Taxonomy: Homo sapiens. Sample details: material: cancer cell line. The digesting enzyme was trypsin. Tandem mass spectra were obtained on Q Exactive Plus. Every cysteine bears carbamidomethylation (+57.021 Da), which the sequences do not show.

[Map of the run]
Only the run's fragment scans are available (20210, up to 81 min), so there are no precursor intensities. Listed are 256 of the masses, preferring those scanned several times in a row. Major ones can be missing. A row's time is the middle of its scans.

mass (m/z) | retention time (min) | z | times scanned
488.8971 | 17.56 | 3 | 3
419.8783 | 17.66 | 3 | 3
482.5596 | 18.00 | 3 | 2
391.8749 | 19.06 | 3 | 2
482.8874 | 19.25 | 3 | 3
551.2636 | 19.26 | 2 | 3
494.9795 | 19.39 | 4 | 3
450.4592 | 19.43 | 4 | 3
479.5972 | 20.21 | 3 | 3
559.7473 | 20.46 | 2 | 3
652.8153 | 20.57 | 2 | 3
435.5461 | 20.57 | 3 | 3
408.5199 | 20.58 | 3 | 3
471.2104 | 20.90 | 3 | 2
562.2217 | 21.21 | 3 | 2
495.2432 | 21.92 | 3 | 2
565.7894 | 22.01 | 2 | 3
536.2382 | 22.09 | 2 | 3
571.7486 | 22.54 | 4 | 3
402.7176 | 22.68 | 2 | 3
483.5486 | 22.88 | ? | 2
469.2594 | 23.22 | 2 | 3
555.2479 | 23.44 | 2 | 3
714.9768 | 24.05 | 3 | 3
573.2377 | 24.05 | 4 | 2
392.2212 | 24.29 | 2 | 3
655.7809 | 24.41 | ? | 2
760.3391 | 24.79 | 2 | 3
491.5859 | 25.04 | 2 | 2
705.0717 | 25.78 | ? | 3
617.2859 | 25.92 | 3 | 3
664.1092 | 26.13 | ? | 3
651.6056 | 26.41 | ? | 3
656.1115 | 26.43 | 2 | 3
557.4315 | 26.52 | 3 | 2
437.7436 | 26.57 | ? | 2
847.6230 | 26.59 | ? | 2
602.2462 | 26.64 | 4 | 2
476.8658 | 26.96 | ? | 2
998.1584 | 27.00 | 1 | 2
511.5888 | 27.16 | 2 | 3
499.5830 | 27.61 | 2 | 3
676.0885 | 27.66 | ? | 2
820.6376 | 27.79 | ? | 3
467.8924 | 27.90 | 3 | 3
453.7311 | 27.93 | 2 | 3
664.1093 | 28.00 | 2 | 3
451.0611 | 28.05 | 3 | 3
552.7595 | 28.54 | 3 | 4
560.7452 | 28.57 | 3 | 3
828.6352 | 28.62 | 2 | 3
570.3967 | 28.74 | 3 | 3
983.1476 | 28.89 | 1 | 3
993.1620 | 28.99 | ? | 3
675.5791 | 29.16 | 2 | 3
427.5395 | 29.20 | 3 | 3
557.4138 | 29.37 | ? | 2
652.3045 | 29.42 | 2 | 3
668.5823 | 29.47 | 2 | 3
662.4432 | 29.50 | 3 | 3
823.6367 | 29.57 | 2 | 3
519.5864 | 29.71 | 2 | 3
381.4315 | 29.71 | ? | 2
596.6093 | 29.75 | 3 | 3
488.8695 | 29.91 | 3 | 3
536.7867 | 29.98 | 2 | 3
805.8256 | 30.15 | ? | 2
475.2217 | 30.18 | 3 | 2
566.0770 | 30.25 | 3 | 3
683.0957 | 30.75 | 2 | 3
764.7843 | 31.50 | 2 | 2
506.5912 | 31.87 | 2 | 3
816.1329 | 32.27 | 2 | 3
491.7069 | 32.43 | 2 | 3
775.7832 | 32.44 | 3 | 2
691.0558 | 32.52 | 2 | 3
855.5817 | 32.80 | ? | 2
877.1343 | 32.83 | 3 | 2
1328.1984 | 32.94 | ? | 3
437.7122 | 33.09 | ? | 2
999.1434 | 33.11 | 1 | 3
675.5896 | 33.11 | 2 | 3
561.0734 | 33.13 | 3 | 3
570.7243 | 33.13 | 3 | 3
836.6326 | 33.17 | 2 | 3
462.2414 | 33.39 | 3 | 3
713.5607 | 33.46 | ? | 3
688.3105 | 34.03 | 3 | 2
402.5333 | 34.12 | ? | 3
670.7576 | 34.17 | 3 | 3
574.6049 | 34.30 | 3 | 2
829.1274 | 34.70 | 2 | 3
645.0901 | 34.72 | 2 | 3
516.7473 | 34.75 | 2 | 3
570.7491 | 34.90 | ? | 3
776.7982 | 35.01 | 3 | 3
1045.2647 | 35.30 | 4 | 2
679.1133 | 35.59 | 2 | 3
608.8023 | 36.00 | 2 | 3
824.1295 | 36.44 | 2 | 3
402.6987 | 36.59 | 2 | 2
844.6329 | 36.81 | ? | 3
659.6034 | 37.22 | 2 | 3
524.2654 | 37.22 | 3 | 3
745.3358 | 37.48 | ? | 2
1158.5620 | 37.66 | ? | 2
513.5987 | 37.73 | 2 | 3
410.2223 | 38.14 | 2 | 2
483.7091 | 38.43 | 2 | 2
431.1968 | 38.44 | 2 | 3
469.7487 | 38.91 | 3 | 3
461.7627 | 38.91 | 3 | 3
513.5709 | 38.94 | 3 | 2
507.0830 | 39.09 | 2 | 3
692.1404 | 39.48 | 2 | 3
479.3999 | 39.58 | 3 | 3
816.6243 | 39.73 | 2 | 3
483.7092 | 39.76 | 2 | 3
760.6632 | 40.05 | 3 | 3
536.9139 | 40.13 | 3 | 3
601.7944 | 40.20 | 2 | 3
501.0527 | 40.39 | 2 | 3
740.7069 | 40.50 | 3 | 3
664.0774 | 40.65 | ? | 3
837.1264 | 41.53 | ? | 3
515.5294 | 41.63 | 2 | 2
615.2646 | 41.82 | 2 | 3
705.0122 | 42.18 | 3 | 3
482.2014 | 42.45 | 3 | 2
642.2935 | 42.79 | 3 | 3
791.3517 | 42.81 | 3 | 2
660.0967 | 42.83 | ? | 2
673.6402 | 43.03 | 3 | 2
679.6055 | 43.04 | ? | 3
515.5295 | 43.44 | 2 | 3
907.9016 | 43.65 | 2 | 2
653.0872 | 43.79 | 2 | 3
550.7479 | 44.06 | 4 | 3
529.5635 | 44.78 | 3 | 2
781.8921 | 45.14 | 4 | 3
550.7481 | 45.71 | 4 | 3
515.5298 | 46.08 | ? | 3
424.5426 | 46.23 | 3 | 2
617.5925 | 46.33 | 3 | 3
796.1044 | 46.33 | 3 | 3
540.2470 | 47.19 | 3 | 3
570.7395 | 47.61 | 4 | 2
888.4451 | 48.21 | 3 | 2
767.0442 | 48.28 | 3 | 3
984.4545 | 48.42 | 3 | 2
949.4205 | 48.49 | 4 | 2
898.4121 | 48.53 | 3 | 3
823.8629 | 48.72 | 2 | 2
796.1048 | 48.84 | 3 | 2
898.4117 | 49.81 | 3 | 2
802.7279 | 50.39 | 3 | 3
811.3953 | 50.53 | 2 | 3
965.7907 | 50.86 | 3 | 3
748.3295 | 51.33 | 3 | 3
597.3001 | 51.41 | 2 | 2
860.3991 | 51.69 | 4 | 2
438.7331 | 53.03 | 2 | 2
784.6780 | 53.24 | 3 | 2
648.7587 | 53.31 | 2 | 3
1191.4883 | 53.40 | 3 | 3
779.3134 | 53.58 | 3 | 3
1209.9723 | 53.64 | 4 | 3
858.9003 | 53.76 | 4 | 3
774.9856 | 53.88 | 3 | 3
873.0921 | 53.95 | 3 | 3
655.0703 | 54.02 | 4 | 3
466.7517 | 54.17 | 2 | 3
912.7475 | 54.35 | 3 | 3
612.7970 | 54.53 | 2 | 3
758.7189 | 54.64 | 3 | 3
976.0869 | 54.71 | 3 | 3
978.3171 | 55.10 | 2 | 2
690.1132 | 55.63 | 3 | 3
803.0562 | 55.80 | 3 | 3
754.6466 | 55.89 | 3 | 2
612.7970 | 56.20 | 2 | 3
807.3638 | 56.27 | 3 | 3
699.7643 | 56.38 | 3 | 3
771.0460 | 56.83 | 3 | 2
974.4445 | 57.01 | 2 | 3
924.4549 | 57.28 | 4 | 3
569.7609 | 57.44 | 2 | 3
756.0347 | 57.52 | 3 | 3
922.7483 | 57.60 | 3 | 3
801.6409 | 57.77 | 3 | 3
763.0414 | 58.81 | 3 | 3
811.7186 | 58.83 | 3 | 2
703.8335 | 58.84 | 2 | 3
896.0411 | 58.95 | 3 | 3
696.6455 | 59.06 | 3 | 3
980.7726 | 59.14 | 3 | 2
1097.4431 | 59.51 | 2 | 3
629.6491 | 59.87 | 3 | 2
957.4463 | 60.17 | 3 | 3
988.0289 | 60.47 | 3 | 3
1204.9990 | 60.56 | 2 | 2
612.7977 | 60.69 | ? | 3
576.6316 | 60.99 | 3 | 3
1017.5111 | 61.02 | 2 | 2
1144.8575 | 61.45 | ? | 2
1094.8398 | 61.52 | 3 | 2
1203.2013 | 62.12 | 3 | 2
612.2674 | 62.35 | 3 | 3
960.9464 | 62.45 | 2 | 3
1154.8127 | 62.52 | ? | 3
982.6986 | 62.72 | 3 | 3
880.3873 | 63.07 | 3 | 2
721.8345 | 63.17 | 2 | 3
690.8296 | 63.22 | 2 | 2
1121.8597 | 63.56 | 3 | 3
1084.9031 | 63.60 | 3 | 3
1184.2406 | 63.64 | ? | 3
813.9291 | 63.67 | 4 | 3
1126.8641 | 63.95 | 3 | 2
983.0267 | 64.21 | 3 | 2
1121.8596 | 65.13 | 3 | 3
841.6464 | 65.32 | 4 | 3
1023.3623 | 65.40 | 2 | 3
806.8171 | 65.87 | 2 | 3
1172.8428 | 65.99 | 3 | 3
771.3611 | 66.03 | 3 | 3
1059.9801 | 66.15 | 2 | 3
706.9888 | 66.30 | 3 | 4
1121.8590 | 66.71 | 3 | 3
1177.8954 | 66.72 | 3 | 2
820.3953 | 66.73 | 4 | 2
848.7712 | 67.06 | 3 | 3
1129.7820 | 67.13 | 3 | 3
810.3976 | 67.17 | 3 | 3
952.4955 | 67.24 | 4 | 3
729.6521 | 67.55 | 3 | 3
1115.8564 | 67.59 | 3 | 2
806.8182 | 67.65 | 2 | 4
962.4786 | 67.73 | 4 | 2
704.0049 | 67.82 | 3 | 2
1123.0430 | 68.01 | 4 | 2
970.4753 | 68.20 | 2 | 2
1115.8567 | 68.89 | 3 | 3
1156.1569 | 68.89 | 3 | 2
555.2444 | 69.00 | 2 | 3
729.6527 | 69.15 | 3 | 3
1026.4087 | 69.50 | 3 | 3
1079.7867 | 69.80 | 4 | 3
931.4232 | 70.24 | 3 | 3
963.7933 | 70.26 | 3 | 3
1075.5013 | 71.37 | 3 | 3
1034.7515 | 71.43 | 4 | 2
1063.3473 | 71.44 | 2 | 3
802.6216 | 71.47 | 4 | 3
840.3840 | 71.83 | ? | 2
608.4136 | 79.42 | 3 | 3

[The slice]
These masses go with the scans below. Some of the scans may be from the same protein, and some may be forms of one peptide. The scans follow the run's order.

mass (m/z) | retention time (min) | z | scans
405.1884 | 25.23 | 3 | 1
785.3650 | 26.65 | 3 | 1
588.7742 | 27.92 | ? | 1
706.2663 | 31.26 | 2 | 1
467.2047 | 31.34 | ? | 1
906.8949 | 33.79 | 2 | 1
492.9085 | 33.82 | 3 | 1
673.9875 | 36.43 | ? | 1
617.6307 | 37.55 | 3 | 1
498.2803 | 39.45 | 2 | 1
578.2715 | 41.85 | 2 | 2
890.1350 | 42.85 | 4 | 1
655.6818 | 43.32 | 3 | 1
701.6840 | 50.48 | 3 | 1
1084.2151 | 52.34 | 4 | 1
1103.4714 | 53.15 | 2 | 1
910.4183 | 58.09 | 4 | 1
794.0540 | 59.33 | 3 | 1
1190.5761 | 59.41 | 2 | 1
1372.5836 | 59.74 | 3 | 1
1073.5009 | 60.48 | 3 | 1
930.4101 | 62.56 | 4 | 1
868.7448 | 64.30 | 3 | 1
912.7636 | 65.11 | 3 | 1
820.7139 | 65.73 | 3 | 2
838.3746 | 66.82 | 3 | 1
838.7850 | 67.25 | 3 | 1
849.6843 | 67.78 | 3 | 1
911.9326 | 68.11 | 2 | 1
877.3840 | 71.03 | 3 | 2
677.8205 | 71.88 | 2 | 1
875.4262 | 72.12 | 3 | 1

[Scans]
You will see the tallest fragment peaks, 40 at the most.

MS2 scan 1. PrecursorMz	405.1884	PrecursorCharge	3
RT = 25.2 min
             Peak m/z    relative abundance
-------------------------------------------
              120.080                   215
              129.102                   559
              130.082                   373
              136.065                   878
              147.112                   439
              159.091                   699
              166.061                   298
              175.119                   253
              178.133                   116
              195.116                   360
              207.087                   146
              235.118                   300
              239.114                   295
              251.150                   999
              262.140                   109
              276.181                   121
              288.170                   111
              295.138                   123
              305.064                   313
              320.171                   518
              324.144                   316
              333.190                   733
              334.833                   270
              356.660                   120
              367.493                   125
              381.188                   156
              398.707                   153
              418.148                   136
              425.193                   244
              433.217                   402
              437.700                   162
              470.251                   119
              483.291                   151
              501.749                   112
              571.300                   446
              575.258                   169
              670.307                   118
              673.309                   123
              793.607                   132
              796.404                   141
Suggested sequence: LHS(ph)PQTHWK - 0.99
From: tRNA endonuclease ANKZF1 (ANKZF1, Q9H8Y5)
Assigned peaks: 251.150 b2; 333.190 y2; 159.091 immonium W; 129.102 y1-H2O; 320.171 b3-H3PO4; 571.300 y4; 147.112 y1; 433.217 y7-H3PO4^2; 324.144 internal-HW; 305.064 internal-HS(ph); 239.114 internal-TH; 425.193 internal-THW; 398.707 y6^2; 796.404 y6; 418.148 b3; 367.493 y8^3; 470.251 y3; 501.749 y8-H3PO4^2

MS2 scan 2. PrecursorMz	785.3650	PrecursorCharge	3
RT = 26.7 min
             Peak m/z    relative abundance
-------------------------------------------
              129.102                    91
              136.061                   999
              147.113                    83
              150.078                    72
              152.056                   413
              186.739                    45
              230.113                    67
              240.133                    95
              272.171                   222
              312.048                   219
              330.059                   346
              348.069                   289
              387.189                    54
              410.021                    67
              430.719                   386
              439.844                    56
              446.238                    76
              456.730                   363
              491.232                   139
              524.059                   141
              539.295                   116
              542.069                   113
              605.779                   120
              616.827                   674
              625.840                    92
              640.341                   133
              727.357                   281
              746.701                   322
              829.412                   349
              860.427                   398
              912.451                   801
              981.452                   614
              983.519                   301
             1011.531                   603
Suggested sequence: RGPEVTSQGVQTSS(ph)PACKQEK - 0.70; alternatively RGPEVTSQGVQT(ph)SSPACKQEK - 0.10; alternatively RGPEVTSQGVQTS(ph)SPACKQEK - 0.10
Localization is not certain.
From: Ataxin-2 (ATXN2, Q99700)
Assigned peaks, taking the likeliest candidate: 912.451 b9; 1011.531 b10; 860.427 y7; 430.719 y7^2; 456.730 b9^2; 640.341 b6; 539.295 b5; 129.102 y1-H2O; 147.113 y1; 387.189 y3-NH3

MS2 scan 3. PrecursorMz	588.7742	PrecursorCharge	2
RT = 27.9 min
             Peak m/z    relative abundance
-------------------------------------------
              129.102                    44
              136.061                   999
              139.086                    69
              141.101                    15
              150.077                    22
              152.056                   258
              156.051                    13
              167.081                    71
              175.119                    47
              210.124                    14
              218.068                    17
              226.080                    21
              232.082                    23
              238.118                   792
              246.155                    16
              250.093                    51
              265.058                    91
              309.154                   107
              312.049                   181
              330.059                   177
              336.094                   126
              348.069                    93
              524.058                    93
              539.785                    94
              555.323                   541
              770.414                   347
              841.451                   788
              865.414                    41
Suggested sequence: S(ph)PAASQPPVSR - 0.99
From: Isoform PDE4B3 of 3',5'-cyclic-AMP phosphodiesterase 4B (PDE4B, Q07343-3) (or a close relative)
Assigned peaks: 238.118 b3-H3PO4; 841.451 y8; 555.323 y5; 770.414 y7; 336.094 b3; 309.154 b4-H3PO4; 539.785 parent-H3PO4^2; 265.058 b2; 167.081 b2-H3PO4; 175.119 y1

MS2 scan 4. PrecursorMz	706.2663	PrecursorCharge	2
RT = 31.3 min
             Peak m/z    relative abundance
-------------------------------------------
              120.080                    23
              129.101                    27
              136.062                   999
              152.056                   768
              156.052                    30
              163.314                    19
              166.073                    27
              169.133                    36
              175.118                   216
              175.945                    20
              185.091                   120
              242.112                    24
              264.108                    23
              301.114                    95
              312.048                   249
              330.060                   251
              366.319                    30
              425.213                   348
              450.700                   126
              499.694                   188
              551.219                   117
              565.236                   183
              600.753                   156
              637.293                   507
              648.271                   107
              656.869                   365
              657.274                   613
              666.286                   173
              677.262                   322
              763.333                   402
Suggested sequence: (ac)-AAGGDHGS(ph)PDSYR - 0.99
From: Adenylosuccinate lyase (ADSL, P30566)
Assigned peaks: 657.274 parent-H3PO4^2; 637.293 y5; 763.333 y7-H3PO4; 425.213 y3; 677.262 b8-H3PO4; 175.118 y1; 499.694 y8^2; 565.236 y11-H3PO4^2; 600.753 y12-H3PO4^2; 450.700 y8-H3PO4^2; 185.091 b2; 551.219 b6; 301.114 internal-AGGD; 242.112 b3

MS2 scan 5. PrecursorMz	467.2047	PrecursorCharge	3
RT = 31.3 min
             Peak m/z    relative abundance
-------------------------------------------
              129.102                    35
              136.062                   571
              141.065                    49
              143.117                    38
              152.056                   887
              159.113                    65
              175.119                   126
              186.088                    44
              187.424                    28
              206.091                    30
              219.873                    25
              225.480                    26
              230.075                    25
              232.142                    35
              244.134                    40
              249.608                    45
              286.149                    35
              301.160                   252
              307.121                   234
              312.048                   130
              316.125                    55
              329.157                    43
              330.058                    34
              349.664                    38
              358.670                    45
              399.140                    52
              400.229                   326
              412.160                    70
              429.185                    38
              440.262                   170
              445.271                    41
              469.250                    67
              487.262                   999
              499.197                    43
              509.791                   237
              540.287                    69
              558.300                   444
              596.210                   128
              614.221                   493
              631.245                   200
Suggested sequence: QYHSDIASVS(ph)GR - 0.98
From: Protein bicaudal C homolog 1 (BICC1, Q9H694)
Assigned peaks: 487.262 y5-H3PO4; 614.221 b5-NH3; 558.300 y6-H3PO4; 400.229 y4-H3PO4; 301.160 y3-H3PO4; 307.121 b5-H2O^2; 631.245 b5; 175.119 y1; 412.160 b3-NH3; 316.125 b5^2; 399.140 y3; 249.608 y4^2; 499.197 b4-NH3; 244.134 y5-H3PO4^2; 429.185 b3; 232.142 y2; 206.091 b3-H2O^2

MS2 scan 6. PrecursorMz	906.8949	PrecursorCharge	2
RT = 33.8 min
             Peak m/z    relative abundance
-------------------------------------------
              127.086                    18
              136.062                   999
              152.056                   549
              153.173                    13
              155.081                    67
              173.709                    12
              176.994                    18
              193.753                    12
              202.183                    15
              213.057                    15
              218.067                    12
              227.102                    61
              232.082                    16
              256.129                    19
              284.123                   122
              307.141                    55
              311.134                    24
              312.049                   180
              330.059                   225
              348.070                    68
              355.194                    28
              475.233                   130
Suggested sequence: GPEVTSQGVQTSS(ph)PACK - 0.60; alternatively GPEVTSQGVQTS(ph)SPACK - 0.10; alternatively GPEVTSQGVQT(ph)SSPACK - 0.10; alternatively GPEVTS(ph)QGVQTSSPACK - 0.05; alternatively something else - 0.15
Localization is not certain.
From: Ataxin-2 (ATXN2, Q99700)
Assigned peaks, taking the likeliest candidate: 475.233 y4; 284.123 b3; 155.081 b2; 307.141 y2; 256.129 a3; 127.086 a2

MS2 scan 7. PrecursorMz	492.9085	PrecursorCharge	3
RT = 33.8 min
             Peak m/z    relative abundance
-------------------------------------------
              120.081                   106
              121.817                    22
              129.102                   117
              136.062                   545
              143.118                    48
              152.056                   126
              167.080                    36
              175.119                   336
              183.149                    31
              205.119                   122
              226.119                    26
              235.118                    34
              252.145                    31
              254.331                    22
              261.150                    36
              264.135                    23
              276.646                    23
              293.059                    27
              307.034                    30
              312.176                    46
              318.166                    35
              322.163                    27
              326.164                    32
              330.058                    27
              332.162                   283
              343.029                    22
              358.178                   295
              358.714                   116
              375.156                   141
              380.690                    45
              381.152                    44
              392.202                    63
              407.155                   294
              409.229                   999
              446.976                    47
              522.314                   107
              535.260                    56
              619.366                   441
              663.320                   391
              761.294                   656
Suggested sequence: (pyro)-QT(ph)PSRQPPLPHR - 0.90; alternatively (pyro)-QTPS(ph)RQPPLPHR - 0.05
Localization is not certain.
From: KH domain-containing, RNA-binding, signal transduction-associated protein 1 (KHDRBS1, Q07666)
Assigned peaks, taking the likeliest candidate: 409.229 y3; 761.294 b6; 619.366 y5; 663.320 b6-H3PO4; 175.119 y1; 332.162 b6-H3PO4^2; 205.119 y3^2; 358.714 y6^2; 522.314 y4; 392.202 y3-NH3; 535.260 b5-H3PO4; 312.176 y2; 380.690 b7-H3PO4^2; 381.152 b6^2; 235.118 internal-PH; 226.119 internal-QP

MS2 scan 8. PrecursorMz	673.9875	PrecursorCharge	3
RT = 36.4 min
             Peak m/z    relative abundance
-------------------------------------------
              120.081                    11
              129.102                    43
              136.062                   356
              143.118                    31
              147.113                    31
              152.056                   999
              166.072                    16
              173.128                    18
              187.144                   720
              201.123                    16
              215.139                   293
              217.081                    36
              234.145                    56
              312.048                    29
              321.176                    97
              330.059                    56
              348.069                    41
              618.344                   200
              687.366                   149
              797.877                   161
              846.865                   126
Suggested sequence: TLLSESSSQSSKS(ph)PSLSSK - 0.70; alternatively something else - 0.30
From: Ubiquitin carboxyl-terminal hydrolase 24 (USP24, Q9UPU5), if the peptide is right
Assigned peaks: 187.144 a2; 215.139 b2; 618.344 y6; 797.877 y16-H3PO4^2; 687.366 y7-H3PO4; 846.865 y16^2; 321.176 y3; 234.145 y2; 129.102 y1-H2O; 217.081 internal-SE; 147.113 y1; 173.128 internal-LS-CO; 201.123 internal-LS

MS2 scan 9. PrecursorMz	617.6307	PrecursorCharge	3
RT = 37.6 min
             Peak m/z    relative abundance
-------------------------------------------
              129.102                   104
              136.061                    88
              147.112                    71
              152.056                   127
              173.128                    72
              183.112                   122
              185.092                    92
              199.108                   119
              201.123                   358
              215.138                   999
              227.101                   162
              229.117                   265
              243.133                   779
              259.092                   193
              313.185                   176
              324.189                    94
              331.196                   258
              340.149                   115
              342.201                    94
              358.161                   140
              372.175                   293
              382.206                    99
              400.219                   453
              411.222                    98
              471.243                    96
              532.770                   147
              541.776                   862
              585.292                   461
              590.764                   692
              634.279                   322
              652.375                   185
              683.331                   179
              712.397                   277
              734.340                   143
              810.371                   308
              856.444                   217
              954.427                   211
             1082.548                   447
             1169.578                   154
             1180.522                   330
Suggested sequence: IEEVLSPEGSPSKS(ph)PSK - 0.90; alternatively IEEVLSPEGSPSKSPS(ph)K - 0.05
Localization is not certain.
From: Gamma-adducin (ADD3, Q9UEY8)
Assigned peaks, taking the likeliest candidate: 215.138 a2; 541.776 y11-H3PO4^2; 243.133 b2; 590.764 y11^2; 585.292 y12-H3PO4^2; 400.219 y4-H3PO4; 1082.548 y11-H3PO4; 201.123 internal-LS; 1180.522 y11; 634.279 y12^2; 810.371 y7; 372.175 b3; 712.397 y7-H3PO4; 229.117 internal-EV; 331.196 y3; 856.444 y9-H3PO4; 954.427 y9; 259.092 internal-EE; 313.185 y3-H2O; 227.101 internal-PE; 1169.578 y12-H3PO4; 358.161 internal-EEV; 183.112 internal-LS-H2O; 199.108 internal-PE-CO; 340.149 internal-EEV-H2O; 129.102 y1-H2O; 471.243 b4; 324.189 internal-EVL-H2O; 342.201 internal-EVL; 185.092 internal-SP; 173.128 internal-LS-CO; 147.112 y1

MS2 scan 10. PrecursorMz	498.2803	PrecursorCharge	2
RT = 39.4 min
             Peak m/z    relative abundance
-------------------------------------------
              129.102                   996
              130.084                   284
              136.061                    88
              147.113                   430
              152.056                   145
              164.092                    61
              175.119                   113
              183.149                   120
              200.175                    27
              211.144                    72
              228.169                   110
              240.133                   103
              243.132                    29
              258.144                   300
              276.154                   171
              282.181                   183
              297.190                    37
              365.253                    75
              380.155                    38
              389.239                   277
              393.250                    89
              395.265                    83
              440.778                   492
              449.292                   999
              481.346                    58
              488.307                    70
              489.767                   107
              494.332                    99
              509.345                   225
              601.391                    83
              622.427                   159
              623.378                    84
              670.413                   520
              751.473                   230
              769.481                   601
Suggested sequence: KVS(ph)LVLEK - 0.99
From: Cingulin (CGN, Q9P2M7)
Assigned peaks: 449.292 parent-H3PO4^2; 129.102 y1-H2O; 769.481 y7-H3PO4; 670.413 y6-H3PO4; 147.113 y1; 258.144 y2-H2O; 130.084 y1-NH3; 389.239 y3; 751.473 b7-H3PO4; 509.345 b5-H3PO4; 276.154 y2; 622.427 b6-H3PO4; 228.169 b2; 489.767 parent-NH3^2; 601.391 y5; 211.144 b2-NH3; 488.307 y4; 380.155 internal-VS(ph)L; 297.190 b3-H3PO4; 243.132 internal-LE; 200.175 a2

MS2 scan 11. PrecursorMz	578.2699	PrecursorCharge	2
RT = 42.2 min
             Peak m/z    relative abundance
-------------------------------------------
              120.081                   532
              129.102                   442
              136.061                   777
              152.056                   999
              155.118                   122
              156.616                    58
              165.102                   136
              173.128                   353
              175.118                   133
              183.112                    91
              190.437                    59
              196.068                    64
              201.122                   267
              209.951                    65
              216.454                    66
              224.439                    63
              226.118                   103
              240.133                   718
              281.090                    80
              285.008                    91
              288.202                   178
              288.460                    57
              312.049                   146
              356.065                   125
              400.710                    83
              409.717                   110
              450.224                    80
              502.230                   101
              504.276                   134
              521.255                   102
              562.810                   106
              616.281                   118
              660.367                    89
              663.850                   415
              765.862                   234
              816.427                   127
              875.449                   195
Suggested sequence: no reliable match

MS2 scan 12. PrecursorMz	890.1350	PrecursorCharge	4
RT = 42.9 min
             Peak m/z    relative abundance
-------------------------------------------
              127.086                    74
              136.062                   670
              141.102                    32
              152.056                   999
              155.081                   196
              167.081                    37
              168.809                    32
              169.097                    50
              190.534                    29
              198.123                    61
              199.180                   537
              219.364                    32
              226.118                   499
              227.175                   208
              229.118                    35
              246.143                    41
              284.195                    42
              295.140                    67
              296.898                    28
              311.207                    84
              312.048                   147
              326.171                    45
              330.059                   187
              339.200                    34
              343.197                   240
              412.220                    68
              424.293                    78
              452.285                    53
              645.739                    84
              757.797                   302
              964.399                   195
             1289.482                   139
Suggested sequence: LLGPAPEDDGGHNDHSQPQASQDQDSHTLS(ph)PQV - 0.30; alternatively LLGPAPEDDGGHNDHSQPQASQDQDS(ph)HTLSPQV - 0.10; alternatively LLGPAPEDDGGHNDHS(ph)QPQASQDQDSHTLSPQV - 0.05; alternatively LLGPAPEDDGGHNDHSQPQAS(ph)QDQDSHTLSPQV - 0.05; alternatively something else - 0.50
Localization is not certain.
From: Zinc finger protein 592 (ZNF592, Q92610), if the peptide is right
Assigned peaks, taking the likeliest candidate: 199.180 a2; 226.118 internal-GPA; 343.197 y3; 227.175 b2; 964.399 y17-H2O^2; 1289.482 y11-NH3; 424.293 a5; 412.220 y4-H3PO4; 452.285 b5; 326.171 y3-NH3; 284.195 b3; 246.143 y2; 229.118 y2-NH3; 339.200 internal-LGPA

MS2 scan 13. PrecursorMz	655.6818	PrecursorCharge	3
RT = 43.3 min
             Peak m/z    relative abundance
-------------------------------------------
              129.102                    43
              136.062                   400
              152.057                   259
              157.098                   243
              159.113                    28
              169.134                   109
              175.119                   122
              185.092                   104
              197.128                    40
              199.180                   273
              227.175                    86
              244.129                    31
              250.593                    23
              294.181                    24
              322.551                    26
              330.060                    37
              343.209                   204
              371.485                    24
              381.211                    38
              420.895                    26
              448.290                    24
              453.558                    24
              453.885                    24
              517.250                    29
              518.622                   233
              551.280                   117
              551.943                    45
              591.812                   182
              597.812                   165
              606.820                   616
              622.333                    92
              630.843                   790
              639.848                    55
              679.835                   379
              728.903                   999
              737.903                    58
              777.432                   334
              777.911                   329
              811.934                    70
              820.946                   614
Suggested sequence: LISPPVPPRPTQTAS(ph)PAR - 0.70; alternatively LISPPVPPRPTQT(ph)ASPAR - 0.15; alternatively something else - 0.15
Localization is not certain.
From: Dedicator of cytokinesis protein 4 (DOCK4, Q8N1I0)
Assigned peaks, taking the likeliest candidate: 728.903 y14-H3PO4^2; 630.843 y12-H3PO4^2; 820.946 y16-H3PO4^2; 679.835 y12^2; 777.432 y15-H3PO4^2; 199.180 a2; 157.098 internal-SP-CO; 343.209 y3; 175.119 y1; 551.280 y15^3; 169.134 internal-PV-CO; 185.092 internal-SP; 227.175 b2; 811.934 b15^2; 197.128 internal-PV; 381.211 internal-SPPV; 294.181 internal-PPV

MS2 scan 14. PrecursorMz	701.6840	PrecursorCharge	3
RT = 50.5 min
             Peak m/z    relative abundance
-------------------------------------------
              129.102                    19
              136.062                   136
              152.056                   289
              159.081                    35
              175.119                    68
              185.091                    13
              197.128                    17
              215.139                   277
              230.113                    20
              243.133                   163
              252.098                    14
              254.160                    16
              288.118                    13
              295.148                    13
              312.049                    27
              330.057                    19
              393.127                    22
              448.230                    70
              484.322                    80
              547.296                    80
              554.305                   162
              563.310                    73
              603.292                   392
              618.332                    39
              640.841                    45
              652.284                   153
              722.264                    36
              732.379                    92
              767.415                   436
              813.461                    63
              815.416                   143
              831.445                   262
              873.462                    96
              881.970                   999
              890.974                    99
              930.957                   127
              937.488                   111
Suggested sequence: LETGAPRPPATVT(ph)NAVSWR - 0.85; alternatively LETGAPRPPAT(ph)VTNAVSWR - 0.15
Localization is not certain.
From: AP-1 complex subunit mu-1 (AP1M1, Q9BXS5)
Assigned peaks, taking the likeliest candidate: 881.970 y17-H3PO4^2; 767.415 y14-H3PO4^2; 215.139 a2; 831.445 y16-H3PO4^2; 243.133 b2; 815.416 y7-H3PO4; 930.957 y17^2; 732.379 y6; 547.296 y4; 448.230 y3; 175.119 y1; 640.841 y12-H3PO4^2; 618.332 y5; 230.113 internal-TGA; 254.160 internal-PR; 288.118 internal-ETG

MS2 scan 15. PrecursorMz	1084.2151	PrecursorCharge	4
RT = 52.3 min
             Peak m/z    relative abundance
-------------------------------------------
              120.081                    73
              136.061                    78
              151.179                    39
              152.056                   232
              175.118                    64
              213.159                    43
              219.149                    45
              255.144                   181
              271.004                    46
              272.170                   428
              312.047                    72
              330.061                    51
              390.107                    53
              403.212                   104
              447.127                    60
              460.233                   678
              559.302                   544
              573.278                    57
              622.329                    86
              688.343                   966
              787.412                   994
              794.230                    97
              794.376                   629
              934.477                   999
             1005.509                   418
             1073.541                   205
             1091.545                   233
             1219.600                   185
Suggested sequence: VLSANHGDPSIQTSGSEQTS(ph)PKSS(ph)PTEGCNDAFVEVGMPR - 0.25; alternatively VLSANHGDPSIQTSGSEQTS(ph)PKS(ph)SPTEGCNDAFVEVGMPR - 0.05; alternatively VLSANHGDPSIQTS(ph)GSEQTSPKSS(ph)PTEGCNDAFVEVGMPR - 0.05; alternatively VLSANHGDPSIQTSGS(ph)EQTSPKSS(ph)PTEGCNDAFVEVGMPR - 0.05; alternatively something else - 0.60
Localization is not certain.
From: Protein bicaudal C homolog 1 (BICC1, Q9H694), if the peptide is right
Assigned peaks, taking the likeliest candidate: 934.477 y8; 787.412 y7; 688.343 y6; 460.233 y4; 794.376 b8; 559.302 y5; 272.170 y2; 1005.509 y9; 1091.545 b11; 1073.541 b11-H2O; 1219.600 b12; 255.144 y2-NH3; 403.212 y3; 622.329 b6; 120.081 immonium F; 175.118 y1; 447.127 internal-GCND; 390.107 internal-CND; 213.159 b2

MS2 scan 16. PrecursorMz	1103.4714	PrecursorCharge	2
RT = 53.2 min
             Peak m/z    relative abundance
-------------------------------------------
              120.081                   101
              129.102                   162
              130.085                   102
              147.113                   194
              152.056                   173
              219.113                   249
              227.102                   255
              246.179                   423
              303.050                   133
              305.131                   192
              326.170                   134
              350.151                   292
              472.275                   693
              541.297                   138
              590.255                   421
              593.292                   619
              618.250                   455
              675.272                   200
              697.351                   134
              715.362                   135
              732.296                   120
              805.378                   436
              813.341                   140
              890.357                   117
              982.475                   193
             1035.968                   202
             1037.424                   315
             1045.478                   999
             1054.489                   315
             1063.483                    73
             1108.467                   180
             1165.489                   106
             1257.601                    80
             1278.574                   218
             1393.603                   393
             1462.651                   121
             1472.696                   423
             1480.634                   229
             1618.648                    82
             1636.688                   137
Suggested sequence: FAMMHGGTGFAGIDSSS(ph)PEVK - 0.98
From: Poly(rC)-binding protein 1 (PCBP1, Q15365)
Assigned peaks: 472.275 y4; 618.250 b5; 246.179 y2; 590.255 a5; 1393.603 b14; 1037.424 b10; 1054.489 parent-H3PO4^2; 350.151 b3; 227.102 internal-PE; 219.113 b2; 1480.634 b15; 1278.574 b13; 675.272 b6; 147.113 y1; 1108.467 b11; 129.102 y1-H2O; 813.341 y7; 541.297 y5-H3PO4; 1636.688 b17-H3PO4; 715.362 y7-H3PO4; 326.170 internal-PEV; 732.296 b7; 890.357 b9; 1165.489 b12; 130.085 y1-NH3; 120.081 immonium F

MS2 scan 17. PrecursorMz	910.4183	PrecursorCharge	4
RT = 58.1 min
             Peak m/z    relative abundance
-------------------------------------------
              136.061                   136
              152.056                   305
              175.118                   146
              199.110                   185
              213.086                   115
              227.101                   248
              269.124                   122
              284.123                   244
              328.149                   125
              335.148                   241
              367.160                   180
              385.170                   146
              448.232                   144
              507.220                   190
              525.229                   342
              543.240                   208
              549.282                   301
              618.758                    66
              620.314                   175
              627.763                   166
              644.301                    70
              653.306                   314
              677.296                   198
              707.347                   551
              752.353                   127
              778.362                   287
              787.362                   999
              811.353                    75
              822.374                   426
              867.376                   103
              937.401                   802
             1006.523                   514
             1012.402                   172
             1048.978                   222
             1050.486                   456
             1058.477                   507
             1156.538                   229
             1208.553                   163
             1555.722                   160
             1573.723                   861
Suggested sequence: LAS(ph)PSGSTSSGLEVVAPEGTSAPGGGPGTLDDSATICR - 0.40; alternatively LASPS(ph)GSTSSGLEVVAPEGTSAPGGGPGTLDDSATICR - 0.15; alternatively LASPSGS(ph)TSSGLEVVAPEGTSAPGGGPGTLDDSATICR - 0.10; alternatively LASPSGSTS(ph)SGLEVVAPEGTSAPGGGPGTLDDSATICR - 0.10; alternatively something else - 0.25
Localization is not certain.
From: Transcription intermediary factor 1-beta (TRIM28, Q13263), if the peptide is right
Assigned peaks, taking the likeliest candidate: 787.362 y16^2; 1573.723 y16; 937.401 y8; 707.347 y6; 1058.477 y22^2; 1050.486 y9; 822.374 y7; 653.306 y12^2; 549.282 y4; 778.362 y16-H2O^2; 227.101 internal-PE; 284.123 internal-PEG; 335.148 y2; 1156.538 b13-H3PO4; 543.240 internal-PEGTSA; 620.314 y5; 1012.402 b11; 1208.553 y11; 1555.722 y16-H2O; 385.170 internal-PEGT; 175.118 y1; 448.232 y3; 269.124 internal-PGGG; 644.301 y12-H2O^2

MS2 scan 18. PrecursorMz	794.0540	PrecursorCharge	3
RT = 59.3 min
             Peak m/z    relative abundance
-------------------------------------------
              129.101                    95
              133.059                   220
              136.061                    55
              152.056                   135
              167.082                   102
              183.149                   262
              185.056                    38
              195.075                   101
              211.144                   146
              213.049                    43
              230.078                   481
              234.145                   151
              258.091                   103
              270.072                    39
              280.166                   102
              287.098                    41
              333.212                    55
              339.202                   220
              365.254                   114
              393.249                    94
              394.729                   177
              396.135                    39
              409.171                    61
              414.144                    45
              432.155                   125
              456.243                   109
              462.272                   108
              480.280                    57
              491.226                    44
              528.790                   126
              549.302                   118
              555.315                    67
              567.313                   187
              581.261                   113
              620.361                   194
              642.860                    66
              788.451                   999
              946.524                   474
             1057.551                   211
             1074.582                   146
Suggested sequence: IS(ph)PLSSPCSSPLQGTPASSLVSK - 0.85; alternatively ISPLSSPCSS(ph)PLQGTPASSLVSK - 0.05; alternatively ISPLSS(ph)PCSSPLQGTPASSLVSK - 0.05
Localization is not certain.
From: cGMP-inhibited 3',5'-cyclic phosphodiesterase 3A (PDE3A, Q14432)
Assigned peaks, taking the likeliest candidate: 788.451 y8; 946.524 y10; 183.149 internal-PL-CO; 339.202 internal-PLQ; 1057.551 y11-NH3; 620.361 y6; 567.313 b6-H3PO4; 394.729 y8^2; 234.145 y2; 211.144 internal-PL; 1074.582 y11; 528.790 y11-H2O^2; 432.155 internal-SSPC; 456.243 internal-PASSL; 258.091 internal-PC; 280.166 b3-H3PO4; 129.101 y1-H2O; 393.249 b4-H3PO4; 555.315 internal-PASSLV; 642.860 y13^2; 480.280 b5-H3PO4; 333.212 y3; 491.226 b4

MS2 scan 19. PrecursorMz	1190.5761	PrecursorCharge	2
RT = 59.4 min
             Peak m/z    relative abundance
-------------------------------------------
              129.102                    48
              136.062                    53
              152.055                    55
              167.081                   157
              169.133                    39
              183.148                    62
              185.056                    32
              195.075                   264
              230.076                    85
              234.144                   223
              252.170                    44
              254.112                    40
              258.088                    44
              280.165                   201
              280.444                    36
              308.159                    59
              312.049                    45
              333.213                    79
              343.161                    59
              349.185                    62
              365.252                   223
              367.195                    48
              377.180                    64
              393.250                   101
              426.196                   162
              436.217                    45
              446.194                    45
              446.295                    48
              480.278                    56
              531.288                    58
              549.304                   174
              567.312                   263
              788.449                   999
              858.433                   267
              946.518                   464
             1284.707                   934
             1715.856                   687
The same neutral mass as scan 18, in a different charge state and at about the same time. Recurring here: scan 18's y2, y3, y8 and y10.
Suggested sequence: IS(ph)PLSSPCSSPLQGTPASSLVSK - 0.75; alternatively ISPLSS(ph)PCSSPLQGTPASSLVSK - 0.10; alternatively something else - 0.15
Localization is not certain.
From: cGMP-inhibited 3',5'-cyclic phosphodiesterase 3A (PDE3A, Q14432)
Assigned peaks, taking the likeliest candidate: 788.449 y8; 1284.707 y13; 1715.856 y17; 946.518 y10; 858.433 y17^2; 567.312 b6-H3PO4; 234.144 y2; 280.165 b3-H3PO4; 393.250 b4-H3PO4; 333.213 y3; 343.161 internal-PASS; 480.278 b5-H3PO4; 446.295 y4; 129.102 y1-H2O; 258.088 internal-PC

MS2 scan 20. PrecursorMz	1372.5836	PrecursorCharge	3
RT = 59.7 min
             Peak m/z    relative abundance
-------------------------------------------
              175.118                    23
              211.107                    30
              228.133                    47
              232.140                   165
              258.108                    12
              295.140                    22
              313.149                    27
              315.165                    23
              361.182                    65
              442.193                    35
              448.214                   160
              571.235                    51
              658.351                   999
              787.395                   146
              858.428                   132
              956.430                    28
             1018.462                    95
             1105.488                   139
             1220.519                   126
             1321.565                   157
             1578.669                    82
Suggested sequence: NLSPSQEEAGLEDGVSGEIS(ph)DTELEQTDSCAEPLSEGR - 0.35; alternatively NLSPSQEEAGLEDGVS(ph)GEISDTELEQTDSCAEPLSEGR - 0.35; alternatively NLSPSQEEAGLEDGVSGEISDT(ph)ELEQTDSCAEPLSEGR - 0.20; alternatively something else - 0.10
Localization is not certain.
From: Poly(A)-specific ribonuclease PARN (PARN, O95453)
Assigned peaks, taking the likeliest candidate: 658.351 y6; 232.140 y2; 448.214 y4; 1321.565 y12; 787.395 y7; 1105.488 y10; 858.428 y8; 1220.519 y11; 1018.462 y9; 1578.669 y14; 361.182 y3; 571.235 internal-PSQEE; 228.133 b2; 442.193 internal-PSQE; 211.107 b2-NH3; 956.430 b9; 313.149 internal-PSQ; 315.165 b3; 175.118 y1; 295.140 internal-PSQ-H2O; 258.108 internal-QE

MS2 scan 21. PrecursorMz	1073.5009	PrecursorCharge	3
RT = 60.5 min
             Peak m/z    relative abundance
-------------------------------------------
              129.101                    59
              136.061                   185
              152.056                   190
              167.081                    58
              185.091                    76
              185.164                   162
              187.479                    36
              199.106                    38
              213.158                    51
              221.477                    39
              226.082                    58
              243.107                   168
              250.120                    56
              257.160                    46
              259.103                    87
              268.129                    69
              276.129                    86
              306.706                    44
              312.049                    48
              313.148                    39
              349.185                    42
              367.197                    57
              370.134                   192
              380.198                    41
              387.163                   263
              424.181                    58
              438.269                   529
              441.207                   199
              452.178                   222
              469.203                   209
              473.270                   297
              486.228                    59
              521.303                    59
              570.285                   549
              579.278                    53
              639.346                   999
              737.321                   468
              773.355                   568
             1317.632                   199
Suggested sequence: SGNQVSEYISNTFLDKQNDVEIPS(ph)PTQK - 0.60; alternatively something else - 0.40
From: Isoform PDE4B3 of 3',5'-cyclic-AMP phosphodiesterase 4B (PDE4B, Q07343-3) (or a close relative), if the peptide is right
Assigned peaks: 639.346 y6-H3PO4; 737.321 y6; 473.270 y4; 387.163 b4; 469.203 b5-NH3; 370.134 b4-NH3; 243.107 internal-NQ; 259.103 b3; 486.228 b5; 129.101 y1-H2O; 257.160 y2-H2O; 199.106 internal-PT

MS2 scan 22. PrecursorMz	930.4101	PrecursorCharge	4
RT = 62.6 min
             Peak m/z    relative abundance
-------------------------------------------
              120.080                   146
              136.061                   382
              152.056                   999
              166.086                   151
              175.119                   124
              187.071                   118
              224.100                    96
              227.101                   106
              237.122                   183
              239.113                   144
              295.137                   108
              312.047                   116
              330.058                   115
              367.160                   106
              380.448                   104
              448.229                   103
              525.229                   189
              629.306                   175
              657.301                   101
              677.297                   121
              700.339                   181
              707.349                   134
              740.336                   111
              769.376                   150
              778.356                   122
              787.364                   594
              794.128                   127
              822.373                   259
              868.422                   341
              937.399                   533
Suggested sequence: no reliable match

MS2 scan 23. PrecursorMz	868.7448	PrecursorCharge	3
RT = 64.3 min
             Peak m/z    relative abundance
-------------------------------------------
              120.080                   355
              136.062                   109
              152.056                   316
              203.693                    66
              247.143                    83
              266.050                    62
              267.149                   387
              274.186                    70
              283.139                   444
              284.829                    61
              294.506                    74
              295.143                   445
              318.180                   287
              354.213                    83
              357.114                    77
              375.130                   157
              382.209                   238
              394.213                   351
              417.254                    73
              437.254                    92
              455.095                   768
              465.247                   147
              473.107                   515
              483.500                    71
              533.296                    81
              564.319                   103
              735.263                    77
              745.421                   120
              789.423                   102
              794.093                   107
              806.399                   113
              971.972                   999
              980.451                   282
Suggested sequence: FFVAVPGQVISPQSS(ph)SSGTDLTGDK - 0.35; alternatively FFVAVPGQVIS(ph)PQSSSSGTDLTGDK - 0.30; alternatively FFVAVPGQVISPQS(ph)SSSGTDLTGDK - 0.20; alternatively something else - 0.15
Localization is not certain.
From: C-Jun-amino-terminal kinase-interacting protein 4 (SPAG9, O60271)
Assigned peaks, taking the likeliest candidate: 971.972 y20-H3PO4^2; 295.143 b2; 283.139 internal-PGQ; 267.149 y5^2; 120.080 immonium F; 394.213 b3; 318.180 internal-FVA; 980.451 y10; 382.209 internal-VPGQ; 465.247 b4; 806.399 y8; 564.319 b5; 437.254 a4; 247.143 internal-FV; 533.296 y5

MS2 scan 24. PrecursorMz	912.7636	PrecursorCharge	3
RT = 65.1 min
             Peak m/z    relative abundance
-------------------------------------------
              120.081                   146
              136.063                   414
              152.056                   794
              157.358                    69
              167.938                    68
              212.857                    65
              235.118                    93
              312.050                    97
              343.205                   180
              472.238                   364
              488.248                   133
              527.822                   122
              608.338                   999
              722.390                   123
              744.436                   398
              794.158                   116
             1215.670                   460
Suggested sequence: EPHLNYS(ph)PTCLEPPVLSIHPGAID - 0.35; alternatively EPHLNY(ph)SPTCLEPPVLSIHPGAID - 0.20; alternatively something else - 0.45
Localization is not certain.
From: Immunoglobulin superfamily member 3 (IGSF3, O75054), if the peptide is right
Assigned peaks, taking the likeliest candidate: 608.338 y12^2; 1215.670 y12; 472.238 y5; 722.390 y7; 235.118 internal-PH

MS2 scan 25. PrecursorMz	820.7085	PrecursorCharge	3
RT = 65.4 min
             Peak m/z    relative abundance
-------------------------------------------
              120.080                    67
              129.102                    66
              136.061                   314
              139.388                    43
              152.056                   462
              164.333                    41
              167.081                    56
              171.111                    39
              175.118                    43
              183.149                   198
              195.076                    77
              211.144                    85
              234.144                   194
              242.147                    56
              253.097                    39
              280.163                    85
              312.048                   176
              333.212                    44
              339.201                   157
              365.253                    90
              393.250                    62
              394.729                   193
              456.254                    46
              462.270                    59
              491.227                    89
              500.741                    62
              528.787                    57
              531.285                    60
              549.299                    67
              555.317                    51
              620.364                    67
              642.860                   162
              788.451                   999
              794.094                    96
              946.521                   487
Suggested sequence: IS(ph)PLSS(ph)PCSSPLQGTPASSLVSK - 0.40; alternatively IS(ph)PLSSPCSS(ph)PLQGTPASSLVSK - 0.25; alternatively IS(ph)PLS(ph)SPCSSPLQGTPASSLVSK - 0.10; alternatively IS(ph)PLSSPCS(ph)SPLQGTPASSLVSK - 0.05; alternatively something else - 0.20
Localization is not certain.
From: cGMP-inhibited 3',5'-cyclic phosphodiesterase 3A (PDE3A, Q14432), if the peptide is right
Assigned peaks, taking the likeliest candidate: 788.451 y8; 946.521 y10; 183.149 internal-PL-CO; 234.144 y2; 394.729 y8^2; 642.860 y13^2; 339.201 internal-PLQ; 491.227 b4; 211.144 internal-PL; 280.163 b3-H3PO4; 620.364 y6; 129.102 y1-H2O; 393.250 b4-H3PO4; 528.787 y11-H2O^2; 555.317 internal-PASSLV; 333.212 y3; 253.097 a2

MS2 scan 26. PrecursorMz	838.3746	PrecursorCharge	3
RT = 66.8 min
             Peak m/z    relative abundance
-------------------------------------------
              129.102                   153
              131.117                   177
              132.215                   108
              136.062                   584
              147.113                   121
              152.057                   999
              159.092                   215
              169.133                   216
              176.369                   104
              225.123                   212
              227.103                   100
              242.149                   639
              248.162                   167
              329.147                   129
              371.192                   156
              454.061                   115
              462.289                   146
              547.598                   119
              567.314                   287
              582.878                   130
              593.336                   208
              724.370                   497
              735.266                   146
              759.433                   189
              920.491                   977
Suggested sequence: LQEAPSSS(ph)PDSWNNPVMMTLTK - 0.45; alternatively LQEAPSSSPDS(ph)WNNPVMMTLTK - 0.20; alternatively LQEAPS(ph)SSPDSWNNPVMMTLTK - 0.10; alternatively LQEAPSS(ph)SPDSWNNPVMMTLTK - 0.10
Localization is not certain.
From: cGMP-inhibited 3',5'-cyclic phosphodiesterase 3A (PDE3A, Q14432)
Assigned peaks, taking the likeliest candidate: 920.491 y8; 242.149 b2; 724.370 y6; 159.092 immonium W; 225.123 b2-NH3; 593.336 y5; 248.162 y2; 371.192 b3; 129.102 y1-H2O; 462.289 y4; 329.147 internal-QEA; 147.113 y1

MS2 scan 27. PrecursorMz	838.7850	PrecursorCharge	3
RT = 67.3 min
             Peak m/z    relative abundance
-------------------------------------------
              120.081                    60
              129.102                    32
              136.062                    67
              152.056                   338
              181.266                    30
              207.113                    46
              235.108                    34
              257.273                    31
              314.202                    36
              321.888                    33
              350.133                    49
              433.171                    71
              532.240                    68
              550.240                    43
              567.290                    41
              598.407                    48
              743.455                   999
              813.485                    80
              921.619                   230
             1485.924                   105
Suggested sequence: SFDTVIGAGT(ph)PPGLAEPLLVVRPK - 0.85; alternatively SFDT(ph)VIGAGTPPGLAEPLLVVRPK - 0.05
Localization is not certain.
From: Pecanex-like protein 3 (PCNX3, Q9H6A9)
Assigned peaks, taking the likeliest candidate: 743.455 y14^2; 921.619 y8; 1485.924 y14; 813.485 y16-H3PO4^2; 433.171 b4-H2O; 532.240 b5-H2O; 120.081 immonium F; 350.133 b3; 598.407 y5; 207.113 a2; 235.108 b2; 129.102 y1-H2O

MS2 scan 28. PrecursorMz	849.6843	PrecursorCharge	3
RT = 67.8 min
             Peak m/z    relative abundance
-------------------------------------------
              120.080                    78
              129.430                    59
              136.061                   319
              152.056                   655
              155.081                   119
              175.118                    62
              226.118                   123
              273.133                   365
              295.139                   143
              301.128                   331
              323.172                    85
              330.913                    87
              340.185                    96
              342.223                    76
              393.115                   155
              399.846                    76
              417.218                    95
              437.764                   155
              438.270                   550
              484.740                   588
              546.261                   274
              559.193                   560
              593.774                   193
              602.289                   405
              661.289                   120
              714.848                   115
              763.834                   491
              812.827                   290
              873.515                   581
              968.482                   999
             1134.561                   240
Suggested sequence: NWYQSMIPQS(ph)PS(ph)PPLDEQNR - 0.90
From: Isoform PDE4B3 of 3',5'-cyclic-AMP phosphodiesterase 4B (PDE4B, Q07343-3) (or a close relative)
Assigned peaks: 968.482 y8; 484.740 y8^2; 763.834 y13-H3PO4^2; 273.133 a2; 301.128 b2; 812.827 y13^2; 546.261 y4; 1134.561 y10-H3PO4; 393.115 internal-PQS(ph); 226.118 internal-PQ; 661.289 y5; 417.218 y3; 175.118 y1

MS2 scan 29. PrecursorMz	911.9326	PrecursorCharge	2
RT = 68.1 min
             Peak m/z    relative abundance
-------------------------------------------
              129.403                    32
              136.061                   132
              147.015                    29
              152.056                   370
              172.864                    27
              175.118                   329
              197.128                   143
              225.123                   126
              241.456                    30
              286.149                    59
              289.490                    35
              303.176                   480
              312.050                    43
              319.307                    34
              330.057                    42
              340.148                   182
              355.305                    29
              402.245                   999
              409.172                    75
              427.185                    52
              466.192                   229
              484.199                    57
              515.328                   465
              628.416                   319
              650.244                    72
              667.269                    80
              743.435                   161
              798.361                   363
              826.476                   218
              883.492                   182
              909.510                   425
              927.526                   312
Suggested sequence: (pyro)-QIDSGSNLTT(ph)DLIVQR - 0.95
From: Ethanolamine-phosphate cytidylyltransferase (PCYT2, Q99447)
Assigned peaks: 402.245 y3; 303.176 y2; 515.328 y4; 798.361 b8; 175.118 y1; 628.416 y5; 927.526 y8-H3PO4; 466.192 b5-H2O; 826.476 y7-H3PO4; 340.148 b3; 743.435 y6; 197.128 a2; 225.123 b2; 667.269 b7-H2O; 409.172 b4-H2O; 286.149 y2-NH3; 484.199 b5; 427.185 b4

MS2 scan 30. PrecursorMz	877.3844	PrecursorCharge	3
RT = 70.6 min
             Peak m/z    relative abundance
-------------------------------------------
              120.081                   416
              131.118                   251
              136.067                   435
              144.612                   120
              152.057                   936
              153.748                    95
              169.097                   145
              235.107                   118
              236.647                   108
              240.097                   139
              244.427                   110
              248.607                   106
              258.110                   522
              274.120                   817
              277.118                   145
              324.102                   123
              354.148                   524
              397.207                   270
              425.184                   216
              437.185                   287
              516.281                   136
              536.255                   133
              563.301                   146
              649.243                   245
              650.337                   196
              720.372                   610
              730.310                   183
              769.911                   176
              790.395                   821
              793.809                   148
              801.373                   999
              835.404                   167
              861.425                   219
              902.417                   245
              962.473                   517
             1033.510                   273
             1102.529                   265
Suggested sequence: LCYVALDFEQEMATAAS(ph)SSSLEK - 0.90; alternatively LCYVALDFEQEMATAASS(ph)SSLEK - 0.05
Localization is not certain.
From: Actin, cytoplasmic 2 (ACTG1, P63261) (or a close relative)
Assigned peaks, taking the likeliest candidate: 790.395 y8-H3PO4; 274.120 b2; 720.372 b6; 258.110 internal-EQ; 962.473 y10-H3PO4; 120.081 immonium F; 437.185 b3; 1033.510 y11-H3PO4; 861.425 y9-H3PO4; 650.337 y6; 835.404 b7; 563.301 y5; 277.118 internal-FE; 240.097 internal-EQ-H2O; 536.255 b4; 324.102 internal-CY

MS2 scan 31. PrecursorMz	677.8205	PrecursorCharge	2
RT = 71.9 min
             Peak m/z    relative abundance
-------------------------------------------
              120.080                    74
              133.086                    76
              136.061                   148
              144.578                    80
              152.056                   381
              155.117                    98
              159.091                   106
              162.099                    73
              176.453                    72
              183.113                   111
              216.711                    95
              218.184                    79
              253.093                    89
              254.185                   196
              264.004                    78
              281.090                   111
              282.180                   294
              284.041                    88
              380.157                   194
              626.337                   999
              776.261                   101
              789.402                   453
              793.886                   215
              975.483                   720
Suggested sequence: S(ph)IVWYPPWAR - 0.90
From: Armadillo repeat-containing X-linked protein 3 (ARMCX3, Q9UH62)
Assigned peaks: 626.337 y5; 975.483 y7; 789.402 y6; 282.180 b3-H3PO4; 380.157 b3; 281.090 b2; 183.113 b2-H3PO4; 159.091 immonium W; 253.093 a2

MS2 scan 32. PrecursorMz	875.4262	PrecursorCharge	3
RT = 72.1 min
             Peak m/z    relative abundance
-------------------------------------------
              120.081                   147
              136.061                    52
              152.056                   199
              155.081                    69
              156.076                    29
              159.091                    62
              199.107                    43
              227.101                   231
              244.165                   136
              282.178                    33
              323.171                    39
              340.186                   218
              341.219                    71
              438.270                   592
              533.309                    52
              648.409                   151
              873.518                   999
Suggested sequence: GIPLAT(ph)GDTS(ph)PEPELLPGAPLPPPK - 0.30; alternatively GIPLATGDT(ph)S(ph)PEPELLPGAPLPPPK - 0.25; alternatively something else - 0.45
Localization is not certain.
From: Eukaryotic translation initiation factor 3 subunit G (EIF3G, O75821), if the peptide is right
Assigned peaks, taking the likeliest candidate: 873.518 y9; 438.270 y4; 227.101 internal-PE; 340.186 internal-PEL; 648.409 y6; 244.165 y2; 341.219 y3; 155.081 internal-PG; 533.309 internal-PGAPLP; 199.107 internal-PE-CO; 323.171 internal-PGAP

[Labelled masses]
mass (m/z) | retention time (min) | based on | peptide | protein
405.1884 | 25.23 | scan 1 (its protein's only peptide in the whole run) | LHS(ph)PQTHWK | ANKZF1 (rests on one peptide)
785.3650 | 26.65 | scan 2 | RGPEVTSQGVQTSS(ph)PACKQEK (site uncertain) | ATXN2
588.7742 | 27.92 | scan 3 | S(ph)PAASQPPVSR | PDE4B (or a close relative)
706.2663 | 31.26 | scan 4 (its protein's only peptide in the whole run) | (ac)-AAGGDHGS(ph)PDSYR | ADSL (rests on one peptide)
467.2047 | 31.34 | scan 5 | QYHSDIASVS(ph)GR | BICC1
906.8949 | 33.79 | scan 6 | GPEVTSQGVQTSS(ph)PACK (site uncertain) | ATXN2
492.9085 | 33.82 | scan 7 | (pyro)-QT(ph)PSRQPPLPHR (site uncertain) | KHDRBS1
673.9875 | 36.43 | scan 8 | TLLSESSSQSSKS(ph)PSLSSK (uncertain) | USP24, if the peptide is right
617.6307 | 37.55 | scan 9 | IEEVLSPEGSPSKS(ph)PSK (site uncertain) | ADD3
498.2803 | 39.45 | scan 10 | KVS(ph)LVLEK | CGN
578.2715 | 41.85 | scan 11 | no label | -
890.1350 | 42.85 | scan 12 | LLGPAPEDDGGHNDHSQPQASQDQDSHTLS(ph)PQV (only a guess) | ZNF592, if the peptide is right
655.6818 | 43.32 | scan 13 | LISPPVPPRPTQTAS(ph)PAR (site uncertain) | DOCK4
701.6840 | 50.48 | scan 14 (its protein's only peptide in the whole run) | LETGAPRPPATVT(ph)NAVSWR (site uncertain) | AP1M1 (rests on one peptide)
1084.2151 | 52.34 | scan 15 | VLSANHGDPSIQTSGSEQTS(ph)PKSS(ph)PTEGCNDAFVEVGMPR (only a guess) | BICC1, if the peptide is right
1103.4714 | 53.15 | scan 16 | FAMMHGGTGFAGIDSSS(ph)PEVK | PCBP1
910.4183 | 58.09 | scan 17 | LAS(ph)PSGSTSSGLEVVAPEGTSAPGGGPGTLDDSATICR (only a guess) | TRIM28, if the peptide is right
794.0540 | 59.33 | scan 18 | IS(ph)PLSSPCSSPLQGTPASSLVSK (site uncertain) | PDE3A
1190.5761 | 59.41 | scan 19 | IS(ph)PLSSPCSSPLQGTPASSLVSK (site uncertain) | PDE3A
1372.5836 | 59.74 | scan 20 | NLSPSQEEAGLEDGVSGEIS(ph)DTELEQTDSCAEPLSEGR (site uncertain) | PARN
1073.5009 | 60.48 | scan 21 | SGNQVSEYISNTFLDKQNDVEIPS(ph)PTQK (uncertain) | PDE4B (or a close relative), if the peptide is right
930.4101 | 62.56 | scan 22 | no label | -
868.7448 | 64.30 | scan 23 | FFVAVPGQVISPQSS(ph)SSGTDLTGDK (site uncertain) | SPAG9
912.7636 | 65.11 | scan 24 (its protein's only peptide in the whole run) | EPHLNYS(ph)PTCLEPPVLSIHPGAID (only a guess) | IGSF3, if the peptide is right (rests on one peptide)
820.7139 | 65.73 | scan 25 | IS(ph)PLSS(ph)PCSSPLQGTPASSLVSK (only a guess) | PDE3A, if the peptide is right
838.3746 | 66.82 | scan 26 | LQEAPSSS(ph)PDSWNNPVMMTLTK (site uncertain) | PDE3A
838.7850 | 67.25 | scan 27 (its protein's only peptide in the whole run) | SFDTVIGAGT(ph)PPGLAEPLLVVRPK (site uncertain) | PCNX3 (rests on one peptide)
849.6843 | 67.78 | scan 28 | NWYQSMIPQS(ph)PS(ph)PPLDEQNR | PDE4B (or a close relative)
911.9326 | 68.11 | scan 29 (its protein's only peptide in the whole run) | (pyro)-QIDSGSNLTT(ph)DLIVQR | PCYT2 (rests on one peptide)
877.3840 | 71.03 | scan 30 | LCYVALDFEQEMATAAS(ph)SSSLEK (site uncertain) | ACTG1 (or a close relative)
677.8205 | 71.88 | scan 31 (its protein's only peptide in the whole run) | S(ph)IVWYPPWAR | ARMCX3 (rests on one peptide)
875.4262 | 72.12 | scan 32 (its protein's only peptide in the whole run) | GIPLAT(ph)GDTS(ph)PEPELLPGAPLPPPK (only a guess) | EIF3G, if the peptide is right (rests on one peptide)

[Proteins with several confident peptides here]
- Scans 2 and 6: 2 peptides of Ataxin-2 (ATXN2, Q99700). These scans cover residues 876-896 of its 1313 residues.
- Scans 3 and 28: 2 peptides of Isoform PDE4B3 of 3',5'-cyclic-AMP phosphodiesterase 4B (PDE4B, Q07343-3). These scans cover residues 182-192 and 635-654 of its 721 residues. Each could also come from a close relative. Scan 21 may belong here too.
- Scans 18, 19 and 26: 2 peptides of cGMP-inhibited 3',5'-cyclic phosphodiesterase 3A (PDE3A, Q14432). These scans cover residues 468-489 and 519-541 of its 1141 residues. Scan 25 may belong here too.